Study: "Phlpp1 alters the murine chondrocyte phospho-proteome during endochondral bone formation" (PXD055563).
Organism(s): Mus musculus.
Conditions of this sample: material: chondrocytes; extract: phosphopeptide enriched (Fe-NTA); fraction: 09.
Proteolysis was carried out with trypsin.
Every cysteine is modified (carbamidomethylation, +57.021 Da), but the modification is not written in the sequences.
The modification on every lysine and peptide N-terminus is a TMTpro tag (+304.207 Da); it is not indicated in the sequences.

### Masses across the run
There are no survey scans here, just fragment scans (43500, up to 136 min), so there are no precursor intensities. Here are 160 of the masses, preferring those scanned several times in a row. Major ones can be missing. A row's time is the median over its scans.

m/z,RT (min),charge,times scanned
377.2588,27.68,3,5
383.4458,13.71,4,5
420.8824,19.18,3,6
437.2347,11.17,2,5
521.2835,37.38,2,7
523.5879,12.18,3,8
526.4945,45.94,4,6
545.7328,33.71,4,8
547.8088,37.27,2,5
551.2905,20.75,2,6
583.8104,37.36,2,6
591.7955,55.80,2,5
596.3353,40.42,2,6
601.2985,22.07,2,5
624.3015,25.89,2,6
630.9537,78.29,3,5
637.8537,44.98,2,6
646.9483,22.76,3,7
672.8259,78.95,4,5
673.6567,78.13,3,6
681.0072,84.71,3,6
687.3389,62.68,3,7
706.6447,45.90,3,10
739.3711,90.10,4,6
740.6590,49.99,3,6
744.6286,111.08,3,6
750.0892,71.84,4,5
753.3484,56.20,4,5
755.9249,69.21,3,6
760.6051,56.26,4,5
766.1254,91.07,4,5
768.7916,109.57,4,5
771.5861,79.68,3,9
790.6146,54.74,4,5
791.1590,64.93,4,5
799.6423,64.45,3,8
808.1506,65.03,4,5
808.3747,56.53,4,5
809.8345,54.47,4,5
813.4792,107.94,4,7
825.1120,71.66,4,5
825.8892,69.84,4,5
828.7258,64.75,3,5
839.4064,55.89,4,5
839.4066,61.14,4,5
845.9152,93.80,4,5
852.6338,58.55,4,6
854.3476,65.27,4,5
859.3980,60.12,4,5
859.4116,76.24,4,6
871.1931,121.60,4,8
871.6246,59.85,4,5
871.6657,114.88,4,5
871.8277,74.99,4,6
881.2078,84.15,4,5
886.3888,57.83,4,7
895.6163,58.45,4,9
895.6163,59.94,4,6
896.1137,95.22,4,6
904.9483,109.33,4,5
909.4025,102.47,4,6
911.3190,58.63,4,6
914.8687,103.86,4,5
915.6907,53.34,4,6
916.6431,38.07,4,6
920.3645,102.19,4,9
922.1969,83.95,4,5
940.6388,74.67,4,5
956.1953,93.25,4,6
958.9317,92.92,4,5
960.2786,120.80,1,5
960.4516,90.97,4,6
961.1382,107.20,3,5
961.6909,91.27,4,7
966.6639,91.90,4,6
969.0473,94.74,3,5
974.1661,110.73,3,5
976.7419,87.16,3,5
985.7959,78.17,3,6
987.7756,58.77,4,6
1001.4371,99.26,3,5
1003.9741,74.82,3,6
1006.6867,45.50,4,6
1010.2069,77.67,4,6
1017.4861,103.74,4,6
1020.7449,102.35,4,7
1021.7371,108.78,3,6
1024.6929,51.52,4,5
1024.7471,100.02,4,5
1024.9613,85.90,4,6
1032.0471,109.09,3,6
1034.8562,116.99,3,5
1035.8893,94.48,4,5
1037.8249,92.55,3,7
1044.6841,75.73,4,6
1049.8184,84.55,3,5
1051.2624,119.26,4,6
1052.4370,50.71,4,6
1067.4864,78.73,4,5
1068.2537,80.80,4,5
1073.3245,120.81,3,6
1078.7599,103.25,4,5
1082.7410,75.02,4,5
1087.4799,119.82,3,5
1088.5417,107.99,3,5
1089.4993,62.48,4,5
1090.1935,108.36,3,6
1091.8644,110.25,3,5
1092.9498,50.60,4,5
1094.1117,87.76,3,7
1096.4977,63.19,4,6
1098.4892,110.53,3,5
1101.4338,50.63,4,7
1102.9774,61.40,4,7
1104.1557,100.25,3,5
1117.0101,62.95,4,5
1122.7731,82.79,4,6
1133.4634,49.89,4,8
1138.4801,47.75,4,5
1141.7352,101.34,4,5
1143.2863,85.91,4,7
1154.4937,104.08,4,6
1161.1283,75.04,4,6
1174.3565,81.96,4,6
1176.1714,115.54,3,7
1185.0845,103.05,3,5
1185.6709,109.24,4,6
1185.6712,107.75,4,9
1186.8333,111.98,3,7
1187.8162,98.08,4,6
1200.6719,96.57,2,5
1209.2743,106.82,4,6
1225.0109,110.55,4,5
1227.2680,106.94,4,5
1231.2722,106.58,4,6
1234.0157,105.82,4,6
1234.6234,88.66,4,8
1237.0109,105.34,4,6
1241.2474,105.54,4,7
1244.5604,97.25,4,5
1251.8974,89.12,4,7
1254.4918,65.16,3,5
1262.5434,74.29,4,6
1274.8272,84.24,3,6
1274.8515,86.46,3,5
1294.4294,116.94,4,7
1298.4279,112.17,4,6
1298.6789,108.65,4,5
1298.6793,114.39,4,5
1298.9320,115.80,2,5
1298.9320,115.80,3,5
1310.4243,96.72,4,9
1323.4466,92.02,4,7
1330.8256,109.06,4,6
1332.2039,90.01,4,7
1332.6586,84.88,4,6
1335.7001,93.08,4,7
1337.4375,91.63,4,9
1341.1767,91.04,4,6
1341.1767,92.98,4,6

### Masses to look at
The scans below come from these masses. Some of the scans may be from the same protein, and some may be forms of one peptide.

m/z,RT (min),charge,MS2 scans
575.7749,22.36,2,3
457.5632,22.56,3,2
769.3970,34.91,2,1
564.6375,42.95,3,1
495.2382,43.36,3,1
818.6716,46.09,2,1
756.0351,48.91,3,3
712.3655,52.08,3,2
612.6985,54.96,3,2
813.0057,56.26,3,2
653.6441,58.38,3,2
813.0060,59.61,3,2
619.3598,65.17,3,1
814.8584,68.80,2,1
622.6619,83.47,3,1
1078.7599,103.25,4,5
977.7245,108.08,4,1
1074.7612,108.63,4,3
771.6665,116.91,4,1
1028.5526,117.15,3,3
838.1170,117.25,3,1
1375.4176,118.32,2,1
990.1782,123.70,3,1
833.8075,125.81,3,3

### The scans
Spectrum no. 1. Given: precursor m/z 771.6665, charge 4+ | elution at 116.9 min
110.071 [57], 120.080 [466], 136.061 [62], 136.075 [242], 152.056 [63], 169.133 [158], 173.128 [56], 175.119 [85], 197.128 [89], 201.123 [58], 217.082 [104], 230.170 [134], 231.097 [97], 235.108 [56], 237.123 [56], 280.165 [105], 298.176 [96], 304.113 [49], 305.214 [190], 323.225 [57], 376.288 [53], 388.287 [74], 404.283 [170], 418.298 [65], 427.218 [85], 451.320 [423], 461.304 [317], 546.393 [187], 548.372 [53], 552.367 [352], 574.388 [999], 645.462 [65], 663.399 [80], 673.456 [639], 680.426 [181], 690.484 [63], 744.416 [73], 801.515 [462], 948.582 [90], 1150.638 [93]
Likeliest peptide: VGLVQFSDTPVTEFSLDTYQTK
Conf.: high, 90%
Source protein: Collagen alpha-3(VI) chain (Col6a3, E9PWQ3)
Labelled peaks: b3 (574.388), b4 (673.456), imm F (120.080), b5 (801.515), y1 (451.320), y2 (552.367), b2 (461.304), imm Y (136.075), tag ion (305.214), a3 (546.393), y3 (680.426), b1 (404.283), PV-CO internal (169.133), TPV-H2O internal (280.165), DT internal (217.082), TE internal (231.097), TPV internal (298.176), b8 (1150.638), b6 (948.582), PV internal (197.128), PVTE internal (427.218), y3-NH3 (663.399), a4 (645.462), VT internal (201.123), FS internal (235.108), VT-CO internal (173.128), a1 (376.288), SDT internal (304.113)

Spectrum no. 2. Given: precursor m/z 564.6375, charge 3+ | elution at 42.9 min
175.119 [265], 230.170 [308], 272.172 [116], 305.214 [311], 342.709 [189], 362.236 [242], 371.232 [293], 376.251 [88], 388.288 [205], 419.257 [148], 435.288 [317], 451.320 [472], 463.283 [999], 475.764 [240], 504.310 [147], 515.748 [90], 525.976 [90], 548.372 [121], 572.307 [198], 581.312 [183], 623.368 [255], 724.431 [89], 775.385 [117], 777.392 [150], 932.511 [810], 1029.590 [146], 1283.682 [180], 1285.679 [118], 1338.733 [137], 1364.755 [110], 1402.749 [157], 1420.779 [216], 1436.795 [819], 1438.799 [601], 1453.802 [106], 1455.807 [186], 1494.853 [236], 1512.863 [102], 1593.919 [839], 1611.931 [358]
Likeliest peptide: RPGS[Phospho]TSVGDK
Conf.: moderate, 80%
Source protein: Nuclear distribution protein nudE homolog 1 (Nde1, Q9CZA6), if the peptide is right
Labelled peaks: y1 (451.320), tag ion (305.214), y3 (623.368), b9-H3PO4 2+ (572.307), b4-H3PO4 2+ (342.709)

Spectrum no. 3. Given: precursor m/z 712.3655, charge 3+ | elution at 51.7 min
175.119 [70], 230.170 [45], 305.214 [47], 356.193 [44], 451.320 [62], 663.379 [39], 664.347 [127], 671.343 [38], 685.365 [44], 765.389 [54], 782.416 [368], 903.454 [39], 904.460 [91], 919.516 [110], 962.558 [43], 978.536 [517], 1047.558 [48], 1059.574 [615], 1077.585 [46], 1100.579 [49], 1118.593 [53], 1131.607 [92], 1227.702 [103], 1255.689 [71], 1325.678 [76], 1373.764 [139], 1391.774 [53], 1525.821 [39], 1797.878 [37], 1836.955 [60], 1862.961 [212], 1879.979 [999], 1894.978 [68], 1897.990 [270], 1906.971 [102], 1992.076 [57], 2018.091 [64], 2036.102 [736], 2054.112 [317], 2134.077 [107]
Likeliest peptide: TEEVRAS[Phospho]PVPGPGTPTR
Conf.: high, 90%
Source protein: TBC1 domain family member 10B (Tbc1d10b, Q8BHL3)
Labelled peaks: b7-H3PO4 (1059.574), y10 (978.536), y8 (782.416), y14-H3PO4 (1373.764), b3 (664.347), b5 (919.516), b9-H3PO4 (1255.689), y1 (175.119), y8-NH3 (765.389), y12-H3PO4 (1118.593), y11-H3PO4 (1047.558), tag ion (305.214), y3-NH3 (356.193), y7 (685.365)

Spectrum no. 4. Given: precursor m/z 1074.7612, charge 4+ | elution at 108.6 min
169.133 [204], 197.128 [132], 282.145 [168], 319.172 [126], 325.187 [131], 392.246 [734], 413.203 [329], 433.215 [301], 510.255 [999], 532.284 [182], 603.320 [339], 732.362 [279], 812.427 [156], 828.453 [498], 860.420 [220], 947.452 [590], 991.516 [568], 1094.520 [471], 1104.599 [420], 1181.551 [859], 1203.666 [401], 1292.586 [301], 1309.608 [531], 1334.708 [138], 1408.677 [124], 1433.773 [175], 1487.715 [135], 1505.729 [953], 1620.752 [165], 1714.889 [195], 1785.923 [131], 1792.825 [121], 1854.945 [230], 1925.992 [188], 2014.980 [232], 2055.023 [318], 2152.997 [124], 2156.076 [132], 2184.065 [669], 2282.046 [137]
Likeliest peptide: SPPNAGYLVMVSHGAS[Phospho]AEEPPSLDPVQSFSQEAVNSGR
Conf.: high, 90%
Not ruled out: SPPNAGYLVMVS[Phospho]HGASAEEPPSLDPVQSFSQEAVNSGR - very low, 10%
The peaks do not settle the modification site.
Source protein: Chondroitin sulfate proteoglycan 4 (Cspg4, Q8VHY0)
Labelled peaks for the leading candidate: PPSLD internal (510.255), y14 (1505.729), y11 (1181.551), b1 (392.246), b19-H3PO4 (2184.065), y9 (947.452), b7 (991.516), y12 (1309.608), b6 (828.453), y10 (1094.520), b8 (1104.599), b9 (1203.666), y6 (603.320), PSLD internal (413.203), b18-H3PO4 (2055.023), y4 (433.215), y12-NH3 (1292.586), y7 (732.362), y19 (2014.980), b16-H3PO4 (1854.945), y8 (860.420), PV-CO internal (169.133), b14 (1714.889), b17-H3PO4 (1925.992), y5 (532.284), b11 (1433.773), PPS internal (282.145), y15 (1620.752), b10 (1334.708), b19 (2282.046), y14-H2O (1487.715), PV internal (197.128), b15 (1785.923), PVQ internal (325.187), y3 (319.172), y13 (1408.677), b18 (2152.997)

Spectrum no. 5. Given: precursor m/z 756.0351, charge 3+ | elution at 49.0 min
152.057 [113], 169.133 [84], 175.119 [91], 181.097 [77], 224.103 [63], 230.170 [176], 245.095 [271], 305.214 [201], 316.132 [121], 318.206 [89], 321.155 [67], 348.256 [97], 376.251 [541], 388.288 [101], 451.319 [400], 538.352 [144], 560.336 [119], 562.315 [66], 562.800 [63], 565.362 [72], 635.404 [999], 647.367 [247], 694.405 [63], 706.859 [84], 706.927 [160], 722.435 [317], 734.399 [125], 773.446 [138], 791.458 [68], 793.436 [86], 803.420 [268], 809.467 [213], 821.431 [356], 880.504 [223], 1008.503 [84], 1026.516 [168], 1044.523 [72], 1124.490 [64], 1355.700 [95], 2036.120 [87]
Likeliest peptide: APSSSSPGS[Phospho]PM[Oxidation]ASSPSK
Conf.: high, 95%
Not ruled out: APSSSS[Phospho]PGSPM[Oxidation]ASSPSK - very low, 5%
The peaks do not settle the modification site.
Source protein: Golgi-specific brefeldin A-resistance guanine nucleotide exchange factor 1 (Gbf1, Q6DFZ1)
Labelled peaks for the leading candidate: y3 (635.404), b1 (376.251), y1 (451.319), b6 (821.431), y4 (722.435), PM[Oxidation] internal (245.095), b6-H2O (803.420), b4 (647.367), y6 (880.504), y5 (809.467), tag ion (305.214), y2 (538.352), b5 (734.399), PM[Oxidation]A internal (316.132), b3 (560.336), a1 (348.256), y3 2+ (318.206), a6 (793.436), b9-H3PO4 (1044.523), y5-H2O (791.458), b9-H2O (1124.490), y8 2+ (562.800)

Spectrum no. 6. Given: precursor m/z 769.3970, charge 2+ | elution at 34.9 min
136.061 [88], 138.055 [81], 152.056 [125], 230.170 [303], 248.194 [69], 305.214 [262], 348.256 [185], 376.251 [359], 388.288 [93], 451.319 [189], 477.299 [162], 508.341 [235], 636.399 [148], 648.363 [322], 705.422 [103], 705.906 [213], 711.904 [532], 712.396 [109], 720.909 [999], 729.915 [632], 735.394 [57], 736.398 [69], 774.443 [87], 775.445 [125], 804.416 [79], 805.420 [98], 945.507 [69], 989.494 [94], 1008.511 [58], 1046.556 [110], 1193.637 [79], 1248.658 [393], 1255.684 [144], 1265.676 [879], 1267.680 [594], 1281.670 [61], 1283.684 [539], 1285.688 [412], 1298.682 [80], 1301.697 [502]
Likeliest peptide: ATGNSS[Phospho]QGK
Conf.: very high, 98%
Source protein: Xylosyltransferase 1 (Xylt1, Q811B1)
Labelled peaks: b1 (376.251), b4 (648.363), tag ion (305.214), y2 (508.341), y1 (451.319), a1 (348.256), b2 (477.299), y3 (636.399), y4-H3PO4 (705.422), b8-H3PO4 (989.494), b6-H3PO4 (804.416), b5 (735.394)

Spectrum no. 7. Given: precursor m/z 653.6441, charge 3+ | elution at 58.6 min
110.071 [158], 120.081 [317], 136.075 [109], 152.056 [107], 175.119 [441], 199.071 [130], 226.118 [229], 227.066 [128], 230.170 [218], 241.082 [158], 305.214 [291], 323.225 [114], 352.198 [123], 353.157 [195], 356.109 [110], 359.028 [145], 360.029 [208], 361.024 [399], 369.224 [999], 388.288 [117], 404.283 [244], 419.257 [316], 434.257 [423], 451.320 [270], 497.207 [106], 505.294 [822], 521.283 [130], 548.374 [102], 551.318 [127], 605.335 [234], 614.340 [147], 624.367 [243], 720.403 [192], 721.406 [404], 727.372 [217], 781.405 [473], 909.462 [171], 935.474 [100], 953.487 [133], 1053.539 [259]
Likeliest peptide: EAFEQPQTSST[Phospho]PPR
Conf.: very low, 35%
Not ruled out: EAFEQPQTSS[Phospho]TPPR - very low, 30%; EAFEQPQTS[Phospho]STPPR - very low, 20%; EAFEQPQT[Phospho]SSTPPR - very low, 10%
The peaks do not settle the modification site.
Source protein: Dual specificity mitogen-activated protein kinase kinase 6 (Map2k6, P70236)
Labelled peaks for the leading candidate: y3 (369.224), b2 (505.294), b4 (781.405), y1 (175.119), b1 (434.257), imm F (120.081), tag ion (305.214), a3 (624.367), QP internal (226.118), y7-H3PO4 (727.372), b5 (909.462), y3-NH3 (352.198)

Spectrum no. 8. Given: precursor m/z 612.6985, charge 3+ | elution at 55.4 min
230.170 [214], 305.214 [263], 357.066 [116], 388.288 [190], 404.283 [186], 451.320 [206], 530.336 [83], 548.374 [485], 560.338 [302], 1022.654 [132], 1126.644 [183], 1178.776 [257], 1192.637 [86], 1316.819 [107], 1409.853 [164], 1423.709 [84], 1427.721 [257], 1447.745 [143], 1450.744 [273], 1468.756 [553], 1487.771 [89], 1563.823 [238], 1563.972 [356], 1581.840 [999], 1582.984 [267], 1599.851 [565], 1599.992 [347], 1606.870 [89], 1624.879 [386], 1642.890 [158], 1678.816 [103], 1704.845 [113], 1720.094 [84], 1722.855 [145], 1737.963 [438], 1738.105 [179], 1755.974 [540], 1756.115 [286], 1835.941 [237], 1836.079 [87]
Likeliest peptide: VSS[Phospho]PTKPK
Conf.: moderate, 75%
Not ruled out: VS[Phospho]SPTKPK - very low, 15%
The peaks do not settle the modification site.
Source protein: General transcription factor 3C polypeptide 2 (Gtf3c2, Q8BL74)
Labelled peaks for the leading candidate: y2 (548.374), b3-H3PO4 (560.338), tag ion (305.214), y5 (1178.776), y1 (451.320), b1 (404.283), prec (1836.079)

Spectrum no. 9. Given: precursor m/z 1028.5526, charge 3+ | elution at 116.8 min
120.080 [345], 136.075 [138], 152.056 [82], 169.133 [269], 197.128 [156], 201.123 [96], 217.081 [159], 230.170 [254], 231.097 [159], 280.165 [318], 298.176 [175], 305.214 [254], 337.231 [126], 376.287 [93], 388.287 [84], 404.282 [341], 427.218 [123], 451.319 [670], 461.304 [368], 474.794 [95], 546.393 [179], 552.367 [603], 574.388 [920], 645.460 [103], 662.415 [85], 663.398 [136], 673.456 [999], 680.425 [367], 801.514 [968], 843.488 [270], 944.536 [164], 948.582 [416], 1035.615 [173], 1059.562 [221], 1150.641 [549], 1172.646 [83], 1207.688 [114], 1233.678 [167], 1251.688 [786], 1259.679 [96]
The same neutral mass as scan 1, at another charge and at about the same time. The peaks in common include that scan's b3, b4, b5, b6, b8, y1, y2 and y3.
Likeliest peptide: VGLVQFSDTPVTEFSLDTYQTK
Conf.: very high, 99%
Source protein: Collagen alpha-3(VI) chain (Col6a3, E9PWQ3)
Labelled peaks: b4 (673.456), b5 (801.514), b3 (574.388), b9 (1251.688), y1 (451.319), y2 (552.367), b8 (1150.641), b6 (948.582), b2 (461.304), y3 (680.425), imm F (120.080), b1 (404.282), TPV-H2O internal (280.165), y4 (843.488), PV-CO internal (169.133), tag ion (305.214), y6 (1059.562), a3 (546.393), TPV internal (298.176), b7 (1035.615), b9-H2O (1233.678), y5 (944.536), TE internal (231.097), DT internal (217.081), PV internal (197.128), imm Y (136.075), y3-NH3 (663.398), PVTE internal (427.218), a4 (645.460), VT internal (201.123), y8 (1259.679), a1 (376.287), y3-H2O (662.415), y7 (1172.646)

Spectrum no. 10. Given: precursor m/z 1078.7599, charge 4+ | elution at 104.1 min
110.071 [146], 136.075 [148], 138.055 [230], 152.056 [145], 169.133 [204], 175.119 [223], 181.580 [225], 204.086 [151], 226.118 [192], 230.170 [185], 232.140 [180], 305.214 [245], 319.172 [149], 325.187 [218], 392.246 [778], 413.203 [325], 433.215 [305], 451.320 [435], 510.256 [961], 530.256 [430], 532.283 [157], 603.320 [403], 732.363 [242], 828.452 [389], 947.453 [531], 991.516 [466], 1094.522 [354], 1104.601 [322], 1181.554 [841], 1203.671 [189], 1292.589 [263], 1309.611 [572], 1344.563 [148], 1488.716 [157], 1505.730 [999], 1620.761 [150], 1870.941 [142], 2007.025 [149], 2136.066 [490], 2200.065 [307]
Against scan 4, the neutral mass is about 15.99 Da heavier. Shared peaks include that scan's y6, y7, y9, y10, y11, y12, y14 and y15.
Likeliest peptide: SPPNAGYLVM[Oxidation]VS[Phospho]HGASAEEPPSLDPVQSFSQEAVNSGR
Conf.: low, 55%
Not ruled out: SPPNAGYLVM[Oxidation]VSHGAS[Phospho]AEEPPSLDPVQSFSQEAVNSGR - very low, 35%
The peaks do not settle the modification site.
Source protein: Chondroitin sulfate proteoglycan 4 (Cspg4, Q8VHY0)
Labelled peaks for the leading candidate: y14 (1505.730), PPSLD internal (510.256), y11 (1181.554), b1 (392.246), y12 (1309.611), y9 (947.453), b7 (991.516), y6 (603.320), b6 (828.452), y10 (1094.522), PSLD internal (413.203), b8 (1104.601), b19-H3PO4 (2200.065), y4 (433.215), y12-NH3 (1292.589), tag ion (305.214), y7 (732.363), y1 (175.119), PVQ internal (325.187), b9 (1203.671), y2 (232.140), y14-NH3 (1488.716), y5 (532.283), y15 (1620.761), y3 (319.172), imm Y (136.075), imm H (110.071), b16-H3PO4 (1870.941)

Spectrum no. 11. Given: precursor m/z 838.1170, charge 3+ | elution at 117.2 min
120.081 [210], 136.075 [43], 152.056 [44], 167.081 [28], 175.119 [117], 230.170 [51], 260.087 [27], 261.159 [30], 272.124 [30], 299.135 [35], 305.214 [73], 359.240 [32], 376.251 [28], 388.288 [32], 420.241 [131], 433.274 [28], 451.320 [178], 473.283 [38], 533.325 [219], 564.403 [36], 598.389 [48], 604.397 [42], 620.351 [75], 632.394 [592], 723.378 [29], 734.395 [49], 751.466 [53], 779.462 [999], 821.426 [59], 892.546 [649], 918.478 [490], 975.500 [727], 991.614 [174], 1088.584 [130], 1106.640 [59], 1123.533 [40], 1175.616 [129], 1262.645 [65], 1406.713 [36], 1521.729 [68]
Likeliest peptide: DIVFLVDGSSSLGPSNFNAIR
Conf.: very high, 99%
Source protein: Collagen alpha-3(VI) chain (Col6a3, E9PWQ3)
Labelled peaks: b4 (779.462), y9 (975.500), b5 (892.546), b3 (632.394), y8 (918.478), b2 (533.325), imm F (120.081), b6 (991.614), b1 (420.241), y10 (1088.584), y11 (1175.616), y1 (175.119), y5 (620.351), tag ion (305.214), y15 (1521.729), y12 (1262.645), y7 (821.426), b7 (1106.640), a4 (751.466), y6 (734.395), a3 (604.397), y4 (473.283), y14 (1406.713), PSN internal (299.135), y3 (359.240), FL internal (261.159), VDG internal (272.124), DGS internal (260.087)

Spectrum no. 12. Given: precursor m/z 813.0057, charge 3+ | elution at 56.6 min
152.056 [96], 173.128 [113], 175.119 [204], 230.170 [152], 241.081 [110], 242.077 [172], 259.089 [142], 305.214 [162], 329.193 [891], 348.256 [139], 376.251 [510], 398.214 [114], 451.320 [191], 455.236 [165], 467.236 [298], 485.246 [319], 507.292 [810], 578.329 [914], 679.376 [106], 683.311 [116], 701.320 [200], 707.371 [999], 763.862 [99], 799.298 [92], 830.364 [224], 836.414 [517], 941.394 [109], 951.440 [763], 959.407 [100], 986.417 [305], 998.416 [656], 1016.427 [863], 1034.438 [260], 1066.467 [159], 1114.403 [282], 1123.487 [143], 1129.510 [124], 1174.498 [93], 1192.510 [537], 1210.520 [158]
Likeliest peptide: AMAEEDN[Deamidated]GSIGEETDS[Phospho]SPGR
Conf.: high, 90%
Source protein: Stromal interaction molecule 1 (Stim1, P70302)
Labelled peaks: b4 (707.371), b3 (578.329), y3 (329.193), y10-H3PO4 (1016.427), b2 (507.292), b6 (951.440), b9-H2O (1192.510), b5 (836.414), b1 (376.251), y5-H3PO4 (485.246), y10 (1114.403), y8-H3PO4 (830.364), y1 (175.119), y7-H3PO4 (701.320), tag ion (305.214), b7 (1066.467), b9 (1210.520), b8 (1123.487), a1 (348.256), y11-H3PO4 (1129.510), y4-H2O (398.214), a4 (679.376), y9-H3PO4 (959.407), y7 (799.298)

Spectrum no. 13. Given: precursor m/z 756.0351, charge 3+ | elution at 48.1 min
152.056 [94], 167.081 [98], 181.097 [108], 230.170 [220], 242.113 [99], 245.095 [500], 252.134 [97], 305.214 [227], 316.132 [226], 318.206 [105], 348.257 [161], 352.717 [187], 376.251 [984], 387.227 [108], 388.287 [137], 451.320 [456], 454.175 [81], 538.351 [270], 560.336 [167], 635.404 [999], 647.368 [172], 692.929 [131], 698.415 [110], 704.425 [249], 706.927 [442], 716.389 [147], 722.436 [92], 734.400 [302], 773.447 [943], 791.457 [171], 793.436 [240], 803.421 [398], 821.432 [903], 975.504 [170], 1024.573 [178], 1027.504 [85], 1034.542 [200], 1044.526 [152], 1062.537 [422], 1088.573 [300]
Same precursor as scan 5. A modification may sit on another residue here, which would move the fragments between the two sites. The peaks in common include that scan's b3, b4, b5, b6, y1, y2, y3 and y3 2+.
Likeliest peptide: APSSSSPGSPM[Oxidation]ASS[Phospho]PSK
Conf.: moderate, 75%
Not ruled out: APSSSSPGSPM[Oxidation]AS[Phospho]SPSK - very low, 20%
The peaks do not settle the modification site.
Source protein: Golgi-specific brefeldin A-resistance guanine nucleotide exchange factor 1 (Gbf1, Q6DFZ1)
Labelled peaks for the leading candidate: y3 (635.404), b1 (376.251), b6 (821.432), PM[Oxidation] internal (245.095), y1 (451.320), b9 (1062.537), b6-H2O (803.421), b5 (734.400), y2 (538.351), y4-H3PO4 (704.425), a6 (793.436), tag ion (305.214), PM[Oxidation]A internal (316.132), a9 (1034.542), y4-H3PO4 2+ (352.717), b4 (647.368), y5-H3PO4 (791.457), b8 (975.504), b3 (560.336), a1 (348.257), b9-H2O (1044.526), b5-H2O (716.389), y3 2+ (318.206), SPG internal (242.113)

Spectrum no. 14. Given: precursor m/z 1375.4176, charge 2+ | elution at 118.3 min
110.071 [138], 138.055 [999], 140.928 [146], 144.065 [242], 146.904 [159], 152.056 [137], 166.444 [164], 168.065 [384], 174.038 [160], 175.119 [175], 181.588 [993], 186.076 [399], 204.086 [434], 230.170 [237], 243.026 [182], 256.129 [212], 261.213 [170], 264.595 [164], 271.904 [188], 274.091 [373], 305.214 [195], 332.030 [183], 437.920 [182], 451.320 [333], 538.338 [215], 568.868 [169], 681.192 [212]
Likeliest peptide: unidentified

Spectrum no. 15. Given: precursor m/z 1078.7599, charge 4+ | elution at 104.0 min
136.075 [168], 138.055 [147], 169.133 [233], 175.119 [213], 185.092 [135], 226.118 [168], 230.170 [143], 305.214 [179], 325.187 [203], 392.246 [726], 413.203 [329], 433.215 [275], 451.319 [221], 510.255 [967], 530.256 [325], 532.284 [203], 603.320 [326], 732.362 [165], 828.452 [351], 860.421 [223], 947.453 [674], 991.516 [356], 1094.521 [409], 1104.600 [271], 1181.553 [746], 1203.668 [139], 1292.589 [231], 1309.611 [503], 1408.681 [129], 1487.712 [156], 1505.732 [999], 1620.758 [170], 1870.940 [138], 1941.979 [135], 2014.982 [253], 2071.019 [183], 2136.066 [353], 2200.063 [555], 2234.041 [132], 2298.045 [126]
Relative to scan 4, the neutral mass is about 15.99 Da heavier. Recurring here: that scan's y9, y10, y11, y12, y13, y14, y15 and y19. Shifted by that mass: that scan's b19 to 2298.045.
Likeliest peptide: SPPNAGYLVM[Oxidation]VS[Phospho]HGASAEEPPSLDPVQSFSQEAVNSGR
Conf.: low, 60%
Not ruled out: SPPNAGYLVM[Oxidation]VSHGAS[Phospho]AEEPPSLDPVQSFSQEAVNSGR - low, 40%
The peaks do not settle the modification site.
Source protein: Chondroitin sulfate proteoglycan 4 (Cspg4, Q8VHY0)
Labelled peaks for the leading candidate: y14 (1505.732), PPSLD internal (510.255), y11 (1181.553), b1 (392.246), y9 (947.453), b19-H3PO4 (2200.063), y12 (1309.611), y10 (1094.521), b7 (991.516), b6 (828.452), PSLD internal (413.203), y6 (603.320), y4 (433.215), b8 (1104.600), y19 (2014.982), y12-NH3 (1292.589), y8 (860.421), y1 (175.119), y5 (532.284), PVQ internal (325.187), b18-H3PO4 (2071.019), tag ion (305.214), y15 (1620.758), imm Y (136.075), y7 (732.362), y14-H2O (1487.712), b9 (1203.668), b16-H3PO4 (1870.940), b17-H3PO4 (1941.979), PS internal (185.092), b19-CH4SO (2234.041), y13 (1408.681), b19 (2298.045)

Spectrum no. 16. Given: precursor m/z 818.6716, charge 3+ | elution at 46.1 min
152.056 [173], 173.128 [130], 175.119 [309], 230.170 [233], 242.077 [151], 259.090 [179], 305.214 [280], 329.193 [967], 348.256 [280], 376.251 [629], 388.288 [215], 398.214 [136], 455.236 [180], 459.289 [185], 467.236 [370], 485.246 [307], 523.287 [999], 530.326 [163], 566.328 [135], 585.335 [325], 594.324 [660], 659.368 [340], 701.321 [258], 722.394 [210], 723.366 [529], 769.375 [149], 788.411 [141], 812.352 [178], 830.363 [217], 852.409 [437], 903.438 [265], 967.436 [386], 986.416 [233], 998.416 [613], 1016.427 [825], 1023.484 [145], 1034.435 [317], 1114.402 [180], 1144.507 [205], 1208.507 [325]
Likeliest peptide: AM[Oxidation]AEEDN[Deamidated]GSIGEETDS[Phospho]SPGR via the M+1 peak
Conf.: high, 85%
Source protein: Stromal interaction molecule 1 (Stim1, P70302)
Labelled peaks: b2 (523.287), y3 (329.193), y10-H3PO4 (1016.427), b3 (594.324), b1 (376.251), b4 (723.366), b5 (852.409), b6 (967.436), b4-CH4SO (659.368), b9-H2O (1208.507), y1 (175.119), y5-H3PO4 (485.246), tag ion (305.214), a1 (348.256), b6-CH4SO (903.438), y7-H3PO4 (701.321), y8-H3PO4 (830.363), b2-CH4SO (459.289), y10 (1114.402), EE internal (259.090), b3-CH4SO (530.326), b5-CH4SO (788.411), y4-H2O (398.214), a3 (566.328)

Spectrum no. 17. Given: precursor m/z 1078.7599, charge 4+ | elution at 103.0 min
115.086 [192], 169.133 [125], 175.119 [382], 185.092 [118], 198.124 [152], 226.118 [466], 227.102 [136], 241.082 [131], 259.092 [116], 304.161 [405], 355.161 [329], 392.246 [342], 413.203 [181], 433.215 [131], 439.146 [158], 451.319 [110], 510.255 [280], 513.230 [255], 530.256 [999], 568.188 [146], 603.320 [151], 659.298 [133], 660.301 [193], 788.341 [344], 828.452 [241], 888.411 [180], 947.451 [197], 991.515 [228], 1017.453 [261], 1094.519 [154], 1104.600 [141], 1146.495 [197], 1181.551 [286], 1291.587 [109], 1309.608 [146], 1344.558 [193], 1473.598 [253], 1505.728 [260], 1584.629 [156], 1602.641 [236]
Relative to scan 4, the neutral mass is about 15.99 Da heavier. The peaks in common include scan 4's b8, y4, y6, y9, y10, y11, y12 and y14.
Likeliest peptide: SPPNAGYLVM[Oxidation]VS[Phospho]HGASAEEPPSLDPVQSFSQEAVNSGR
Conf.: low, 55%
Not ruled out: SPPNAGYLVM[Oxidation]VSHGAS[Phospho]AEEPPSLDPVQSFSQEAVNSGR - very low, 20%; SPPNAGYLVM[Oxidation]VSHGASAEEPPS[Phospho]LDPVQSFSQEAVNSGR - very low, 15%
The peaks do not settle the modification site.
Source protein: Chondroitin sulfate proteoglycan 4 (Cspg4, Q8VHY0)
Labelled peaks for the leading candidate: y1 (175.119), b1 (392.246), y11 (1181.551), PPSLD internal (510.255), y14 (1505.728), b6 (828.452), b7 (991.515), y9 (947.451), PSLD internal (413.203), y10 (1094.519), y6 (603.320), y12 (1309.608), b8 (1104.600), y4 (433.215)

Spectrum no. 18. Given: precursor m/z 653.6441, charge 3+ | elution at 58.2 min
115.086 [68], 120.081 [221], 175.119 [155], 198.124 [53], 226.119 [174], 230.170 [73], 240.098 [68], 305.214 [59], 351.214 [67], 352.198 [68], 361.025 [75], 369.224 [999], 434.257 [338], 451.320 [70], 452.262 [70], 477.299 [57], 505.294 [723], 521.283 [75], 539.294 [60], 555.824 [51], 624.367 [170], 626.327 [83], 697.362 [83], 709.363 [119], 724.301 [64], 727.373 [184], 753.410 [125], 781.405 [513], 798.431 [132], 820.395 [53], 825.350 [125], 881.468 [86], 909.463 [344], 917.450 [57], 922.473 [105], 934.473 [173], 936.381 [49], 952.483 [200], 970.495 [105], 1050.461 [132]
Likeliest peptide: EAFEQPQTSST[Phospho]PPR
Conf.: high, 95%
Not ruled out: EAFEQPQTSS[Phospho]TPPR - very low, 5%
The peaks do not settle the modification site.
Source protein: Dual specificity mitogen-activated protein kinase kinase 6 (Map2k6, P70236)
Labelled peaks for the leading candidate: y3 (369.224), b2 (505.294), b4 (781.405), b5 (909.463), b1 (434.257), imm F (120.081), y9-H3PO4 (952.483), y7-H3PO4 (727.373), QP internal (226.119), a3 (624.367), y1 (175.119), y9 (1050.461), y7 (825.350), a4 (753.410), a5 (881.468), y6-H3PO4 (626.327), y4-H3PO4 (452.262), y3-NH3 (352.198), y3-H2O (351.214), y6 (724.301), y5-H3PO4 (539.294), tag ion (305.214), a2 (477.299), QP-CO internal (198.124), y8-NH3 (936.381)

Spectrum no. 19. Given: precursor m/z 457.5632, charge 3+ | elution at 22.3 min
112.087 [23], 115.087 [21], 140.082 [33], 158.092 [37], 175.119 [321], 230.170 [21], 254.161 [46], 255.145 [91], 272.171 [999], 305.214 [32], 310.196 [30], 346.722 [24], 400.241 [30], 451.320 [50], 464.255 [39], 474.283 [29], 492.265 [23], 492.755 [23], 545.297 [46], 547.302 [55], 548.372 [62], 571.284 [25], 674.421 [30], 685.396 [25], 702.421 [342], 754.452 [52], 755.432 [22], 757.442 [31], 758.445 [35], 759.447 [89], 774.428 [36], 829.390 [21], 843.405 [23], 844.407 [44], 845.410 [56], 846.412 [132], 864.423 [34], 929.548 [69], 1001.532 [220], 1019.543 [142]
Likeliest peptide: RTGT[Phospho]PSDPR
Conf.: high, 95%
Source protein: Catenin delta-1 (Ctnnd1, P30999)
Labelled peaks: y2 (272.171), b4-H3PO4 (702.421), y1 (175.119), b7-H3PO4 (1001.532), y2-NH3 (255.145), y2-H2O (254.161), y1-NH3 (158.092), tag ion (305.214), b5-H3PO4 2+ (400.241), b3 2+ (310.196), y5 (571.284), imm R-NH3 (112.087)

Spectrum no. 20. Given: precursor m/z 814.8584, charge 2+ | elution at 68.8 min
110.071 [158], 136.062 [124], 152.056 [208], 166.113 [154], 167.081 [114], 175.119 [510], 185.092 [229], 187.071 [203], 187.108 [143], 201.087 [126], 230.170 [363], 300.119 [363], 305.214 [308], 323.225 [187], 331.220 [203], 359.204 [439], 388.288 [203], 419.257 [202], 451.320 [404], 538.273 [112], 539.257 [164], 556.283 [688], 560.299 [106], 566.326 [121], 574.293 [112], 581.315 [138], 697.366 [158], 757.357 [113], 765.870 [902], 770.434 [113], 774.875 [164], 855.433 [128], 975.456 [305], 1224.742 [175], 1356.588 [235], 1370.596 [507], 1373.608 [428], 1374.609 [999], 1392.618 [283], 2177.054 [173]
Likeliest peptide: NFMYDQS[Phospho]PSR
Conf.: very high, 98%
Source protein: Nuclear distribution protein nudE homolog 1 (Nde1, Q9CZA6)
Labelled peaks: prec-H3PO4 2+ (765.870), y5-H3PO4 (556.283), y1 (175.119), y3 (359.204), tag ion (305.214), b5 (975.456), b1 (419.257), b3 (697.366), b2 (566.326)

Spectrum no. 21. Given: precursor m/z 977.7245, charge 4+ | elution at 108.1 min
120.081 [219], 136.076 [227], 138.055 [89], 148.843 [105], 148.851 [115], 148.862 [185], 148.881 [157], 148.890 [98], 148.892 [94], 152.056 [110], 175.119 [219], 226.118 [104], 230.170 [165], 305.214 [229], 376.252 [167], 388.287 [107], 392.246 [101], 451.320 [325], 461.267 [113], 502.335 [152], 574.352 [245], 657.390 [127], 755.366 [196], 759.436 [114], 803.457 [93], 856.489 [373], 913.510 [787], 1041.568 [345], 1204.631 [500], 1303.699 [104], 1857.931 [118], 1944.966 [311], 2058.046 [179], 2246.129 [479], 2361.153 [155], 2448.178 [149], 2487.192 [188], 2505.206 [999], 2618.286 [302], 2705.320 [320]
Likeliest peptide: no peptide assigned

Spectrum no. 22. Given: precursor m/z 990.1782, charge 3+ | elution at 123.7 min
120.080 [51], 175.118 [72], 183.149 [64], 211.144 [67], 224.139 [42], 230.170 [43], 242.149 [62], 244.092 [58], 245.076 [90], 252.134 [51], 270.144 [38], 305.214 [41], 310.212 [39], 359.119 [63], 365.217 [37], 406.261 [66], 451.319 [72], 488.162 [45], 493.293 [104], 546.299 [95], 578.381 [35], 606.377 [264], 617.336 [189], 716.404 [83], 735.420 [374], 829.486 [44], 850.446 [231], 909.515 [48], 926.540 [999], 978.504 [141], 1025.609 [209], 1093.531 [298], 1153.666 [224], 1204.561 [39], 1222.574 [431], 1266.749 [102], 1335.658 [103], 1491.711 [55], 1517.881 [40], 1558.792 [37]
Likeliest peptide: TSIEDQDELS[Phospho]SLLQVPLVAGTVNR
Conf.: low, 50%
Not ruled out: TSIEDQDELSS[Phospho]LLQVPLVAGTVNR - low, 50%
The peaks do not settle the modification site.
Source protein: Eukaryotic translation initiation factor 6 (Eif6, O55135)
Labelled peaks for the leading candidate: y9 (926.540), b8 (1222.574), b4 (735.420), b7 (1093.531), b3 (606.377), b5 (850.446), y11 (1153.666), y10 (1025.609), y6 (617.336), b6 (978.504), b2 (493.293), b9 (1335.658), y12 (1266.749), y5 (546.299), ED internal (245.076), y7 (716.404), y1 (175.118), PL internal (211.144), b1 (406.261), PL-CO internal (183.149), DQD internal (359.119), LQ internal (242.149), DQ internal (244.092), b11-H3PO4 (1491.711), y9-NH3 (909.515), EDQD internal (488.162), y8 (829.486), tag ion (305.214), VPL internal (310.212), b8-H2O (1204.561), a3 (578.381)

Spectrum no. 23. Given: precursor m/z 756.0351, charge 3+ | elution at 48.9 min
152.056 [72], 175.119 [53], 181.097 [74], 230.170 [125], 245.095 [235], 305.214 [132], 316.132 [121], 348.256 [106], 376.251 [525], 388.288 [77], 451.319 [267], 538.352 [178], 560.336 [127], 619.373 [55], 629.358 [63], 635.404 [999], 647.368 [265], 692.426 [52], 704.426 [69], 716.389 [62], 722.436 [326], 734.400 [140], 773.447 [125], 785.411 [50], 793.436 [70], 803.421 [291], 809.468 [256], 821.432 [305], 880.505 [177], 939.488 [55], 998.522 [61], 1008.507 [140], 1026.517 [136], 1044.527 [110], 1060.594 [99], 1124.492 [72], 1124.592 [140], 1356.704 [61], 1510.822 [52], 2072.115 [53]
The same precursor as scan 5 and at about the same time. The peaks in common include that scan's b5, b6, y1, y2, y3, y4, y5 and y6.
Likeliest peptide: APSSSSPGS[Phospho]PM[Oxidation]ASSPSK
Conf.: high, 90%
Not ruled out: APSSSS[Phospho]PGSPM[Oxidation]ASSPSK - very low, 10%
The peaks do not settle the modification site.
Source protein: Golgi-specific brefeldin A-resistance guanine nucleotide exchange factor 1 (Gbf1, Q6DFZ1)
Labelled peaks for the leading candidate: y3 (635.404), b1 (376.251), y4 (722.436), b6 (821.432), b6-H2O (803.421), y1 (451.319), b4 (647.368), y5 (809.468), PM[Oxidation] internal (245.095), y2 (538.352), y6 (880.505), y8 (1124.592), b5 (734.400), tag ion (305.214), b3 (560.336), PM[Oxidation]A internal (316.132), b9-H3PO4 (1044.527), a1 (348.256), y8-CH4SO (1060.594), b9-H2O (1124.492), a6 (793.436), y4-H2O (704.426), b4-H2O (629.358), b5-H2O (716.389), a4 (619.373)

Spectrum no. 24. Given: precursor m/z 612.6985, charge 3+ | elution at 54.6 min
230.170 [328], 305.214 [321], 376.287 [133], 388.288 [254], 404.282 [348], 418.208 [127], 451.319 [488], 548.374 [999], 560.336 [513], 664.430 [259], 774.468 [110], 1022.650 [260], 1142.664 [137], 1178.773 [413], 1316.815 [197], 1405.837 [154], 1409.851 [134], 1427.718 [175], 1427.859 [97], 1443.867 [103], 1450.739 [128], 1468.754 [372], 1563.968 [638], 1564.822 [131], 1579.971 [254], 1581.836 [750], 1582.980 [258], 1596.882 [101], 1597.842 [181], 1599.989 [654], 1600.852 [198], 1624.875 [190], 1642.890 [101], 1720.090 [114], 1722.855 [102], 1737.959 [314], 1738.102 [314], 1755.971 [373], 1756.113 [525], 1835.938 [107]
Likeliest peptide: VSS[Phospho]PTKPK
Conf.: high, 85%
Not ruled out: VS[Phospho]SPTKPK - very low, 10%
The peaks do not settle the modification site.
Source protein: General transcription factor 3C polypeptide 2 (Gtf3c2, Q8BL74)
Labelled peaks for the leading candidate: y2 (548.374), b3-H3PO4 (560.336), y1 (451.319), y5 (1178.773), b1 (404.282), tag ion (305.214), a1 (376.287)

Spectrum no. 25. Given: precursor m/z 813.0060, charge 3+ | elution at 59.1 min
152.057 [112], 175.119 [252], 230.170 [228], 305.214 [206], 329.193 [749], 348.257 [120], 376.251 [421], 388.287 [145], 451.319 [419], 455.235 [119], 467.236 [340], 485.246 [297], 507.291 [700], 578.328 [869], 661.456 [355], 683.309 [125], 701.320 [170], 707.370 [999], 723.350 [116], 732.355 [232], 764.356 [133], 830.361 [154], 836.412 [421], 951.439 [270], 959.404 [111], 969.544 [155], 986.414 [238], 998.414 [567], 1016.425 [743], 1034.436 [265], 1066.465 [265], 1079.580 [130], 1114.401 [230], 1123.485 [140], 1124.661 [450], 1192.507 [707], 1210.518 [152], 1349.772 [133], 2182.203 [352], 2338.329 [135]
Same precursor as scan 12, but 2 min later. Shared peaks include that scan's b5, b6, b7, b8, b9, y1, y3 and y10.
Likeliest peptide: AMAEEDN[Deamidated]GSIGEETDS[Phospho]SPGR
Conf.: high, 90%
Source protein: Stromal interaction molecule 1 (Stim1, P70302)
Labelled peaks: b4 (707.370), b3 (578.328), y3 (329.193), y10-H3PO4 (1016.425), b9-H2O (1192.507), b2 (507.291), b1 (376.251), b5 (836.412), y5-H3PO4 (485.246), b6 (951.439), b7 (1066.465), y1 (175.119), y10 (1114.401), tag ion (305.214), y7-H3PO4 (701.320), y8-H3PO4 (830.361), b9 (1210.518), b8 (1123.485), a1 (348.257), y9-H3PO4 (959.404)

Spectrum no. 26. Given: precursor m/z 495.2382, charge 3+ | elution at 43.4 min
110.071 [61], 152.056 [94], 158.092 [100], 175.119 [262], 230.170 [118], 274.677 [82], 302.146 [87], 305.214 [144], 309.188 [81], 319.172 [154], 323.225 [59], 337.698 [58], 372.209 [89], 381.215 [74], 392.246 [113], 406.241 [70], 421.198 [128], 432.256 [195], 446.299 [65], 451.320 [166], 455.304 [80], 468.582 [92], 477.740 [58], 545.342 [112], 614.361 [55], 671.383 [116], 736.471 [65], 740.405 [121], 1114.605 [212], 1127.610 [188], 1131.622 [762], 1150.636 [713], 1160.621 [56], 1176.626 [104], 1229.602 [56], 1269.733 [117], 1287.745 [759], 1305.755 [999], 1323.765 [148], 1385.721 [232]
Likeliest peptide: SRS[Phospho]GS[Phospho]IIGSR
Conf.: very high, 98%
Source protein: Serine/arginine-rich splicing factor 7 (Srsf7, Q8BL97)
Labelled peaks: y1 (175.119), y4 (432.256), y3 (319.172), tag ion (305.214), b5-H3PO4 2+ (421.198), y7-H3PO4 (671.383), b1 (392.246), y5 (545.342), y1-NH3 (158.092), y3-NH3 (302.146), b2 2+ (274.677), b3-H3PO4 2+ (309.188), b4-H3PO4 2+ (337.698), b6-H3PO4 2+ (477.740), y6-H3PO4 (614.361)

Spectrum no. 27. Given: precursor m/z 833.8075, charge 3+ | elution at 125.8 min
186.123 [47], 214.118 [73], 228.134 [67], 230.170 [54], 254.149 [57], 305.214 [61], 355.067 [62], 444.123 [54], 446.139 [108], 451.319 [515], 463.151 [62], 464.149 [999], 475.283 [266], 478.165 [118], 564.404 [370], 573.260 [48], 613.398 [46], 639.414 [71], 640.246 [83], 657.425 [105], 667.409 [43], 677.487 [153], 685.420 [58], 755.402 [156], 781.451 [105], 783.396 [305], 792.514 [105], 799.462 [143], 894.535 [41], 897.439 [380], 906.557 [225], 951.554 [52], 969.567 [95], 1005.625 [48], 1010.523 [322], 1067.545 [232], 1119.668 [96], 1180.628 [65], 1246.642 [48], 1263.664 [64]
Likeliest peptide: TS[Phospho]PINLGLTVNVNDLLK
Conf.: high, 95%
Source protein: Protein Tob1 (Tob1, Q61471)
Labelled peaks: y1 (451.319), b5 (897.439), y2 (564.404), b6 (1010.523), b4 (783.396), b2-H3PO4 (475.283), b7 (1067.545), y5 (906.557), a4 (755.402), y3 (677.487), b5-H3PO4 (799.462), y4 (792.514), y7 (1119.668), b7-H3PO4 (969.567), VN internal (214.118), IN internal (228.134), b8 (1180.628), b9-H2O (1263.664), tag ion (305.214), b4-H3PO4 (685.420), y6 (1005.625), b2 (573.260), VN-CO internal (186.123)

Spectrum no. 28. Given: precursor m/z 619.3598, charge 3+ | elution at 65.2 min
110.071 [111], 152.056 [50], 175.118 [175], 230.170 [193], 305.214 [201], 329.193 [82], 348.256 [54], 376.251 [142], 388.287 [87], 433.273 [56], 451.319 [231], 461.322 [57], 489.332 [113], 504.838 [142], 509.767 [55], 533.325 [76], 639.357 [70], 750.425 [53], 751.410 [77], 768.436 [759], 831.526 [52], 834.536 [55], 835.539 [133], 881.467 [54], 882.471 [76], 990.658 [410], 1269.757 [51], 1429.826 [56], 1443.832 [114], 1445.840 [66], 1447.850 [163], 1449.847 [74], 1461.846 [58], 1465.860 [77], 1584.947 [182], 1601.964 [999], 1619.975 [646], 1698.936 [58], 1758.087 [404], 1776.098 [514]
Likeliest peptide: AIKS[Phospho]PPVSVNR
Conf.: high, 95%
Source protein: Treacle protein (Tcof1, O08784)
Labelled peaks: y7 (768.436), b4-H3PO4 (990.658), tag ion (305.214), y1 (175.118), b1 (376.251), b2 (489.332), y7-NH3 (751.410), b3 2+ (461.322), a1 (348.256), y7-H2O (750.425), y9-H3PO4 (1269.757)

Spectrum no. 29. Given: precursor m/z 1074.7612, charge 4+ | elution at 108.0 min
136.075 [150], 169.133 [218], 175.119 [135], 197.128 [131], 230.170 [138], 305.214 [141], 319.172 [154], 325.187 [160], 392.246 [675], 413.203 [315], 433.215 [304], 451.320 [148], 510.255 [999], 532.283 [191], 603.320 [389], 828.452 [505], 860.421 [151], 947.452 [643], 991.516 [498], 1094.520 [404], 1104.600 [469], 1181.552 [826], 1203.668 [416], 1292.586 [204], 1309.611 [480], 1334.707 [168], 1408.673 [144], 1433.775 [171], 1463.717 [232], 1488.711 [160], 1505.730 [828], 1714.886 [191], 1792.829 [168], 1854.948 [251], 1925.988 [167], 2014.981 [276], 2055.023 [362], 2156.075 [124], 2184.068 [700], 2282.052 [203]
Same precursor as scan 4. Recurring here: that scan's y8, y9, y10, y11, y12, y13, y14 and y19.
Likeliest peptide: SPPNAGYLVMVSHGAS[Phospho]AEEPPSLDPVQSFSQEAVNSGR
Conf.: moderate, 80%
Not ruled out: SPPNAGYLVMVS[Phospho]HGASAEEPPSLDPVQSFSQEAVNSGR - very low, 20%
The peaks do not settle the modification site.
Source protein: Chondroitin sulfate proteoglycan 4 (Cspg4, Q8VHY0)
Labelled peaks for the leading candidate: PPSLD internal (510.255), y14 (1505.730), y11 (1181.552), b19-H3PO4 (2184.068), b1 (392.246), y9 (947.452), b6 (828.452), b7 (991.516), y12 (1309.611), b8 (1104.600), b9 (1203.668), y10 (1094.520), y6 (603.320), b18-H3PO4 (2055.023), PSLD internal (413.203), y4 (433.215), y19 (2014.981), b16-H3PO4 (1854.948), PV-CO internal (169.133), y12-NH3 (1292.586), b19 (2282.052), y5 (532.283), b14 (1714.886), b11 (1433.775), b10 (1334.707), b17-H3PO4 (1925.988), y14-NH3 (1488.711), PVQ internal (325.187), y3 (319.172), y8 (860.421), imm Y (136.075), y13 (1408.673), tag ion (305.214), y1 (175.119), PV internal (197.128)

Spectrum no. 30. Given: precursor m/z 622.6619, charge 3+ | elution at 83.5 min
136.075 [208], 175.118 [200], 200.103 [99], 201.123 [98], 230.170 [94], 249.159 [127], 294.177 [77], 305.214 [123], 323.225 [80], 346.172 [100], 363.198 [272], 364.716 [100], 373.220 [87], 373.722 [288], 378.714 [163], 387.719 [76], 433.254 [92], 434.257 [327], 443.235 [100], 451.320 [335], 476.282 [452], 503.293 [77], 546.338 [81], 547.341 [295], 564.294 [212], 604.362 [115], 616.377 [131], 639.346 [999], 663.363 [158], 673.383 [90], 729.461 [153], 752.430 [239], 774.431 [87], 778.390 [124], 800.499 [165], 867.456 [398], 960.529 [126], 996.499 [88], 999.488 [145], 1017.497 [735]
Likeliest peptide: GDSVDQCALIQSIR
Conf.: very high, 99%
Source protein: Collagen alpha-3(VI) chain (Col6a3, E9PWQ3)
Labelled peaks: b3 (564.294), y1 (175.118), y7 (800.499), b4 (663.363), y6 (729.461), y5 (616.377), y8 (960.529), b5 (778.390), tag ion (305.214), y4 (503.293)

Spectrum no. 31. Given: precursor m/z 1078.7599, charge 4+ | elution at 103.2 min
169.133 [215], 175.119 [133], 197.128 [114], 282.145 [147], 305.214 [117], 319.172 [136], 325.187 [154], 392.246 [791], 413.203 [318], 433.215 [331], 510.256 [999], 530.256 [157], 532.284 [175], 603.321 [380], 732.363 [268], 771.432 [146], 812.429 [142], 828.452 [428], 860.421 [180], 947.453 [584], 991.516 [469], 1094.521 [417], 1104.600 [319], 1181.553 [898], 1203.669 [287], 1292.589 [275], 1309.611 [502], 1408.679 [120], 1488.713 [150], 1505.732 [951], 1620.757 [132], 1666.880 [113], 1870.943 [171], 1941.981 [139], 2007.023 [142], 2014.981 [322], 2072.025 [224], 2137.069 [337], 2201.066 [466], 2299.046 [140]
Against scan 4, the neutral mass is about 15.99 Da heavier. Recurring here: that scan's y9, y10, y11, y12, y13, y14, y15 and y19.
Likeliest peptide: SPPNAGYLVM[Oxidation]VS[Phospho]HGASAEEPPSLDPVQSFSQEAVNSGR
Conf.: low, 55%
Not ruled out: SPPNAGYLVM[Oxidation]VSHGAS[Phospho]AEEPPSLDPVQSFSQEAVNSGR - very low, 35%; SPPNAGYLVM[Oxidation]VSHGASAEEPPS[Phospho]LDPVQSFSQEAVNSGR - very low, 5%
The peaks do not settle the modification site.
Source protein: Chondroitin sulfate proteoglycan 4 (Cspg4, Q8VHY0)
Labelled peaks for the leading candidate: PPSLD internal (510.256), y14 (1505.732), y11 (1181.553), b1 (392.246), y9 (947.453), y12 (1309.611), b7 (991.516), b6 (828.452), y10 (1094.521), y6 (603.321), y4 (433.215), y19 (2014.981), b8 (1104.600), PSLD internal (413.203), b9 (1203.669), y12-NH3 (1292.589), y7 (732.363), PV-CO internal (169.133), y8 (860.421), y5 (532.284), b16-H3PO4 (1870.943), PVQ internal (325.187), y14-NH3 (1488.713), PPS internal (282.145), b5 (771.432), b17-H3PO4 (1941.981), y3 (319.172), y1 (175.119), y15 (1620.757), y13 (1408.679), tag ion (305.214), PV internal (197.128)

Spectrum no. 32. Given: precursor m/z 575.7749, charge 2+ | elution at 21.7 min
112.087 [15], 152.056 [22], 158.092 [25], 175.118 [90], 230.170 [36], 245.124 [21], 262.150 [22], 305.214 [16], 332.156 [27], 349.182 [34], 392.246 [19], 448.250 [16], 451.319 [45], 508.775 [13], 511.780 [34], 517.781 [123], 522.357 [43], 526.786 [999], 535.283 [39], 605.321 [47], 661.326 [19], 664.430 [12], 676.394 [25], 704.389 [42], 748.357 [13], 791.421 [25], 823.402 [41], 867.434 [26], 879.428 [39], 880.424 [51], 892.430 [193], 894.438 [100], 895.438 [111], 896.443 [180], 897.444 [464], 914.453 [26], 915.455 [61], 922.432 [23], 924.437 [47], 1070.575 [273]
Likeliest peptide: SGS[Phospho]SVSSR
Conf.: high, 85%
Not ruled out: SGSS[Phospho]VSSR - very low, 5%
The peaks do not settle the modification site.
Source protein: Periphilin-1 (Pphln1, Q8K2H1)
Labelled peaks for the leading candidate: prec-H3PO4 2+ (526.786), y1 (175.118), b4-H3PO4 (605.321), b5-H3PO4 (704.389), y5 (535.283), y3 (349.182), y3-NH3 (332.156), b6-H3PO4 (791.421), y1-NH3 (158.092), y2 (262.150), y2-NH3 (245.124), b1 (392.246), y7-H3PO4 (661.326), y4 (448.250), tag ion (305.214), imm R-NH3 (112.087)

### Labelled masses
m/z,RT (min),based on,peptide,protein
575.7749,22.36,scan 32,SGS[Phospho]SVSSR (site uncertain),Pphln1
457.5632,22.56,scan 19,RTGT[Phospho]PSDPR,Ctnnd1
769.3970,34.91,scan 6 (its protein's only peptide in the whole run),ATGNSS[Phospho]QGK,Xylt1 (rests on one peptide)
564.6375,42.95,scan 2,RPGS[Phospho]TSVGDK (uncertain),"Nde1, if the peptide is right"
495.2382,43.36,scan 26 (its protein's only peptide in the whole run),SRS[Phospho]GS[Phospho]IIGSR,Srsf7 (rests on one peptide)
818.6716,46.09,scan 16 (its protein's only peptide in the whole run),AM[Oxidation]AEEDN[Deamidated]GSIGEETDS[Phospho]SPGR via the M+1 peak,Stim1 (rests on one peptide)
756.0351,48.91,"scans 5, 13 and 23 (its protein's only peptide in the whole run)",APSSSSPGS[Phospho]PM[Oxidation]ASSPSK (site uncertain),Gbf1 (rests on one peptide)
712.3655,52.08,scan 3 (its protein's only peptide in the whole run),TEEVRAS[Phospho]PVPGPGTPTR,Tbc1d10b (rests on one peptide)
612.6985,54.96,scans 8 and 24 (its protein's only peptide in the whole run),VSS[Phospho]PTKPK (site uncertain),Gtf3c2 (rests on one peptide)
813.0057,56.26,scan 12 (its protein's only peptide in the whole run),AMAEEDN[Deamidated]GSIGEETDS[Phospho]SPGR,Stim1 (rests on one peptide)
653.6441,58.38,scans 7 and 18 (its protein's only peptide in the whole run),EAFEQPQTSST[Phospho]PPR (site uncertain),Map2k6 (rests on one peptide)
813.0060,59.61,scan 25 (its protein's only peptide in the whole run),AMAEEDN[Deamidated]GSIGEETDS[Phospho]SPGR,Stim1 (rests on one peptide)
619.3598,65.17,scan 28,AIKS[Phospho]PPVSVNR,Tcof1
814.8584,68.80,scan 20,NFMYDQS[Phospho]PSR,Nde1
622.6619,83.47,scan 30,GDSVDQCALIQSIR,Col6a3
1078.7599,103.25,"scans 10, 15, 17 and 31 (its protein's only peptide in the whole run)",SPPNAGYLVM[Oxidation]VS[Phospho]HGASAEEPPSLDPVQSFSQEAVNSGR (site uncertain),Cspg4 (rests on one peptide)
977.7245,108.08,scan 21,not assigned,-
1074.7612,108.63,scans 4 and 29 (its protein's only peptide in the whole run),SPPNAGYLVMVSHGAS[Phospho]AEEPPSLDPVQSFSQEAVNSGR (site uncertain),Cspg4 (rests on one peptide)
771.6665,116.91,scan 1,VGLVQFSDTPVTEFSLDTYQTK,Col6a3
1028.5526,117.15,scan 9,VGLVQFSDTPVTEFSLDTYQTK,Col6a3
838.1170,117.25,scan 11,DIVFLVDGSSSLGPSNFNAIR,Col6a3
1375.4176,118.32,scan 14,not assigned,-
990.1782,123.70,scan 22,TSIEDQDELS[Phospho]SLLQVPLVAGTVNR (site uncertain),Eif6
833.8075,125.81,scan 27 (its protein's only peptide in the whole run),TS[Phospho]PINLGLTVNVNDLLK,Tob1 (rests on one peptide)

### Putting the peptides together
- Scans 1, 9, 11 and 30: 3 peptides of Collagen alpha-3(VI) chain (Col6a3, E9PWQ3). These scans cover residues 444-464, 677-698 and 2368-2381 of its 3284 residues.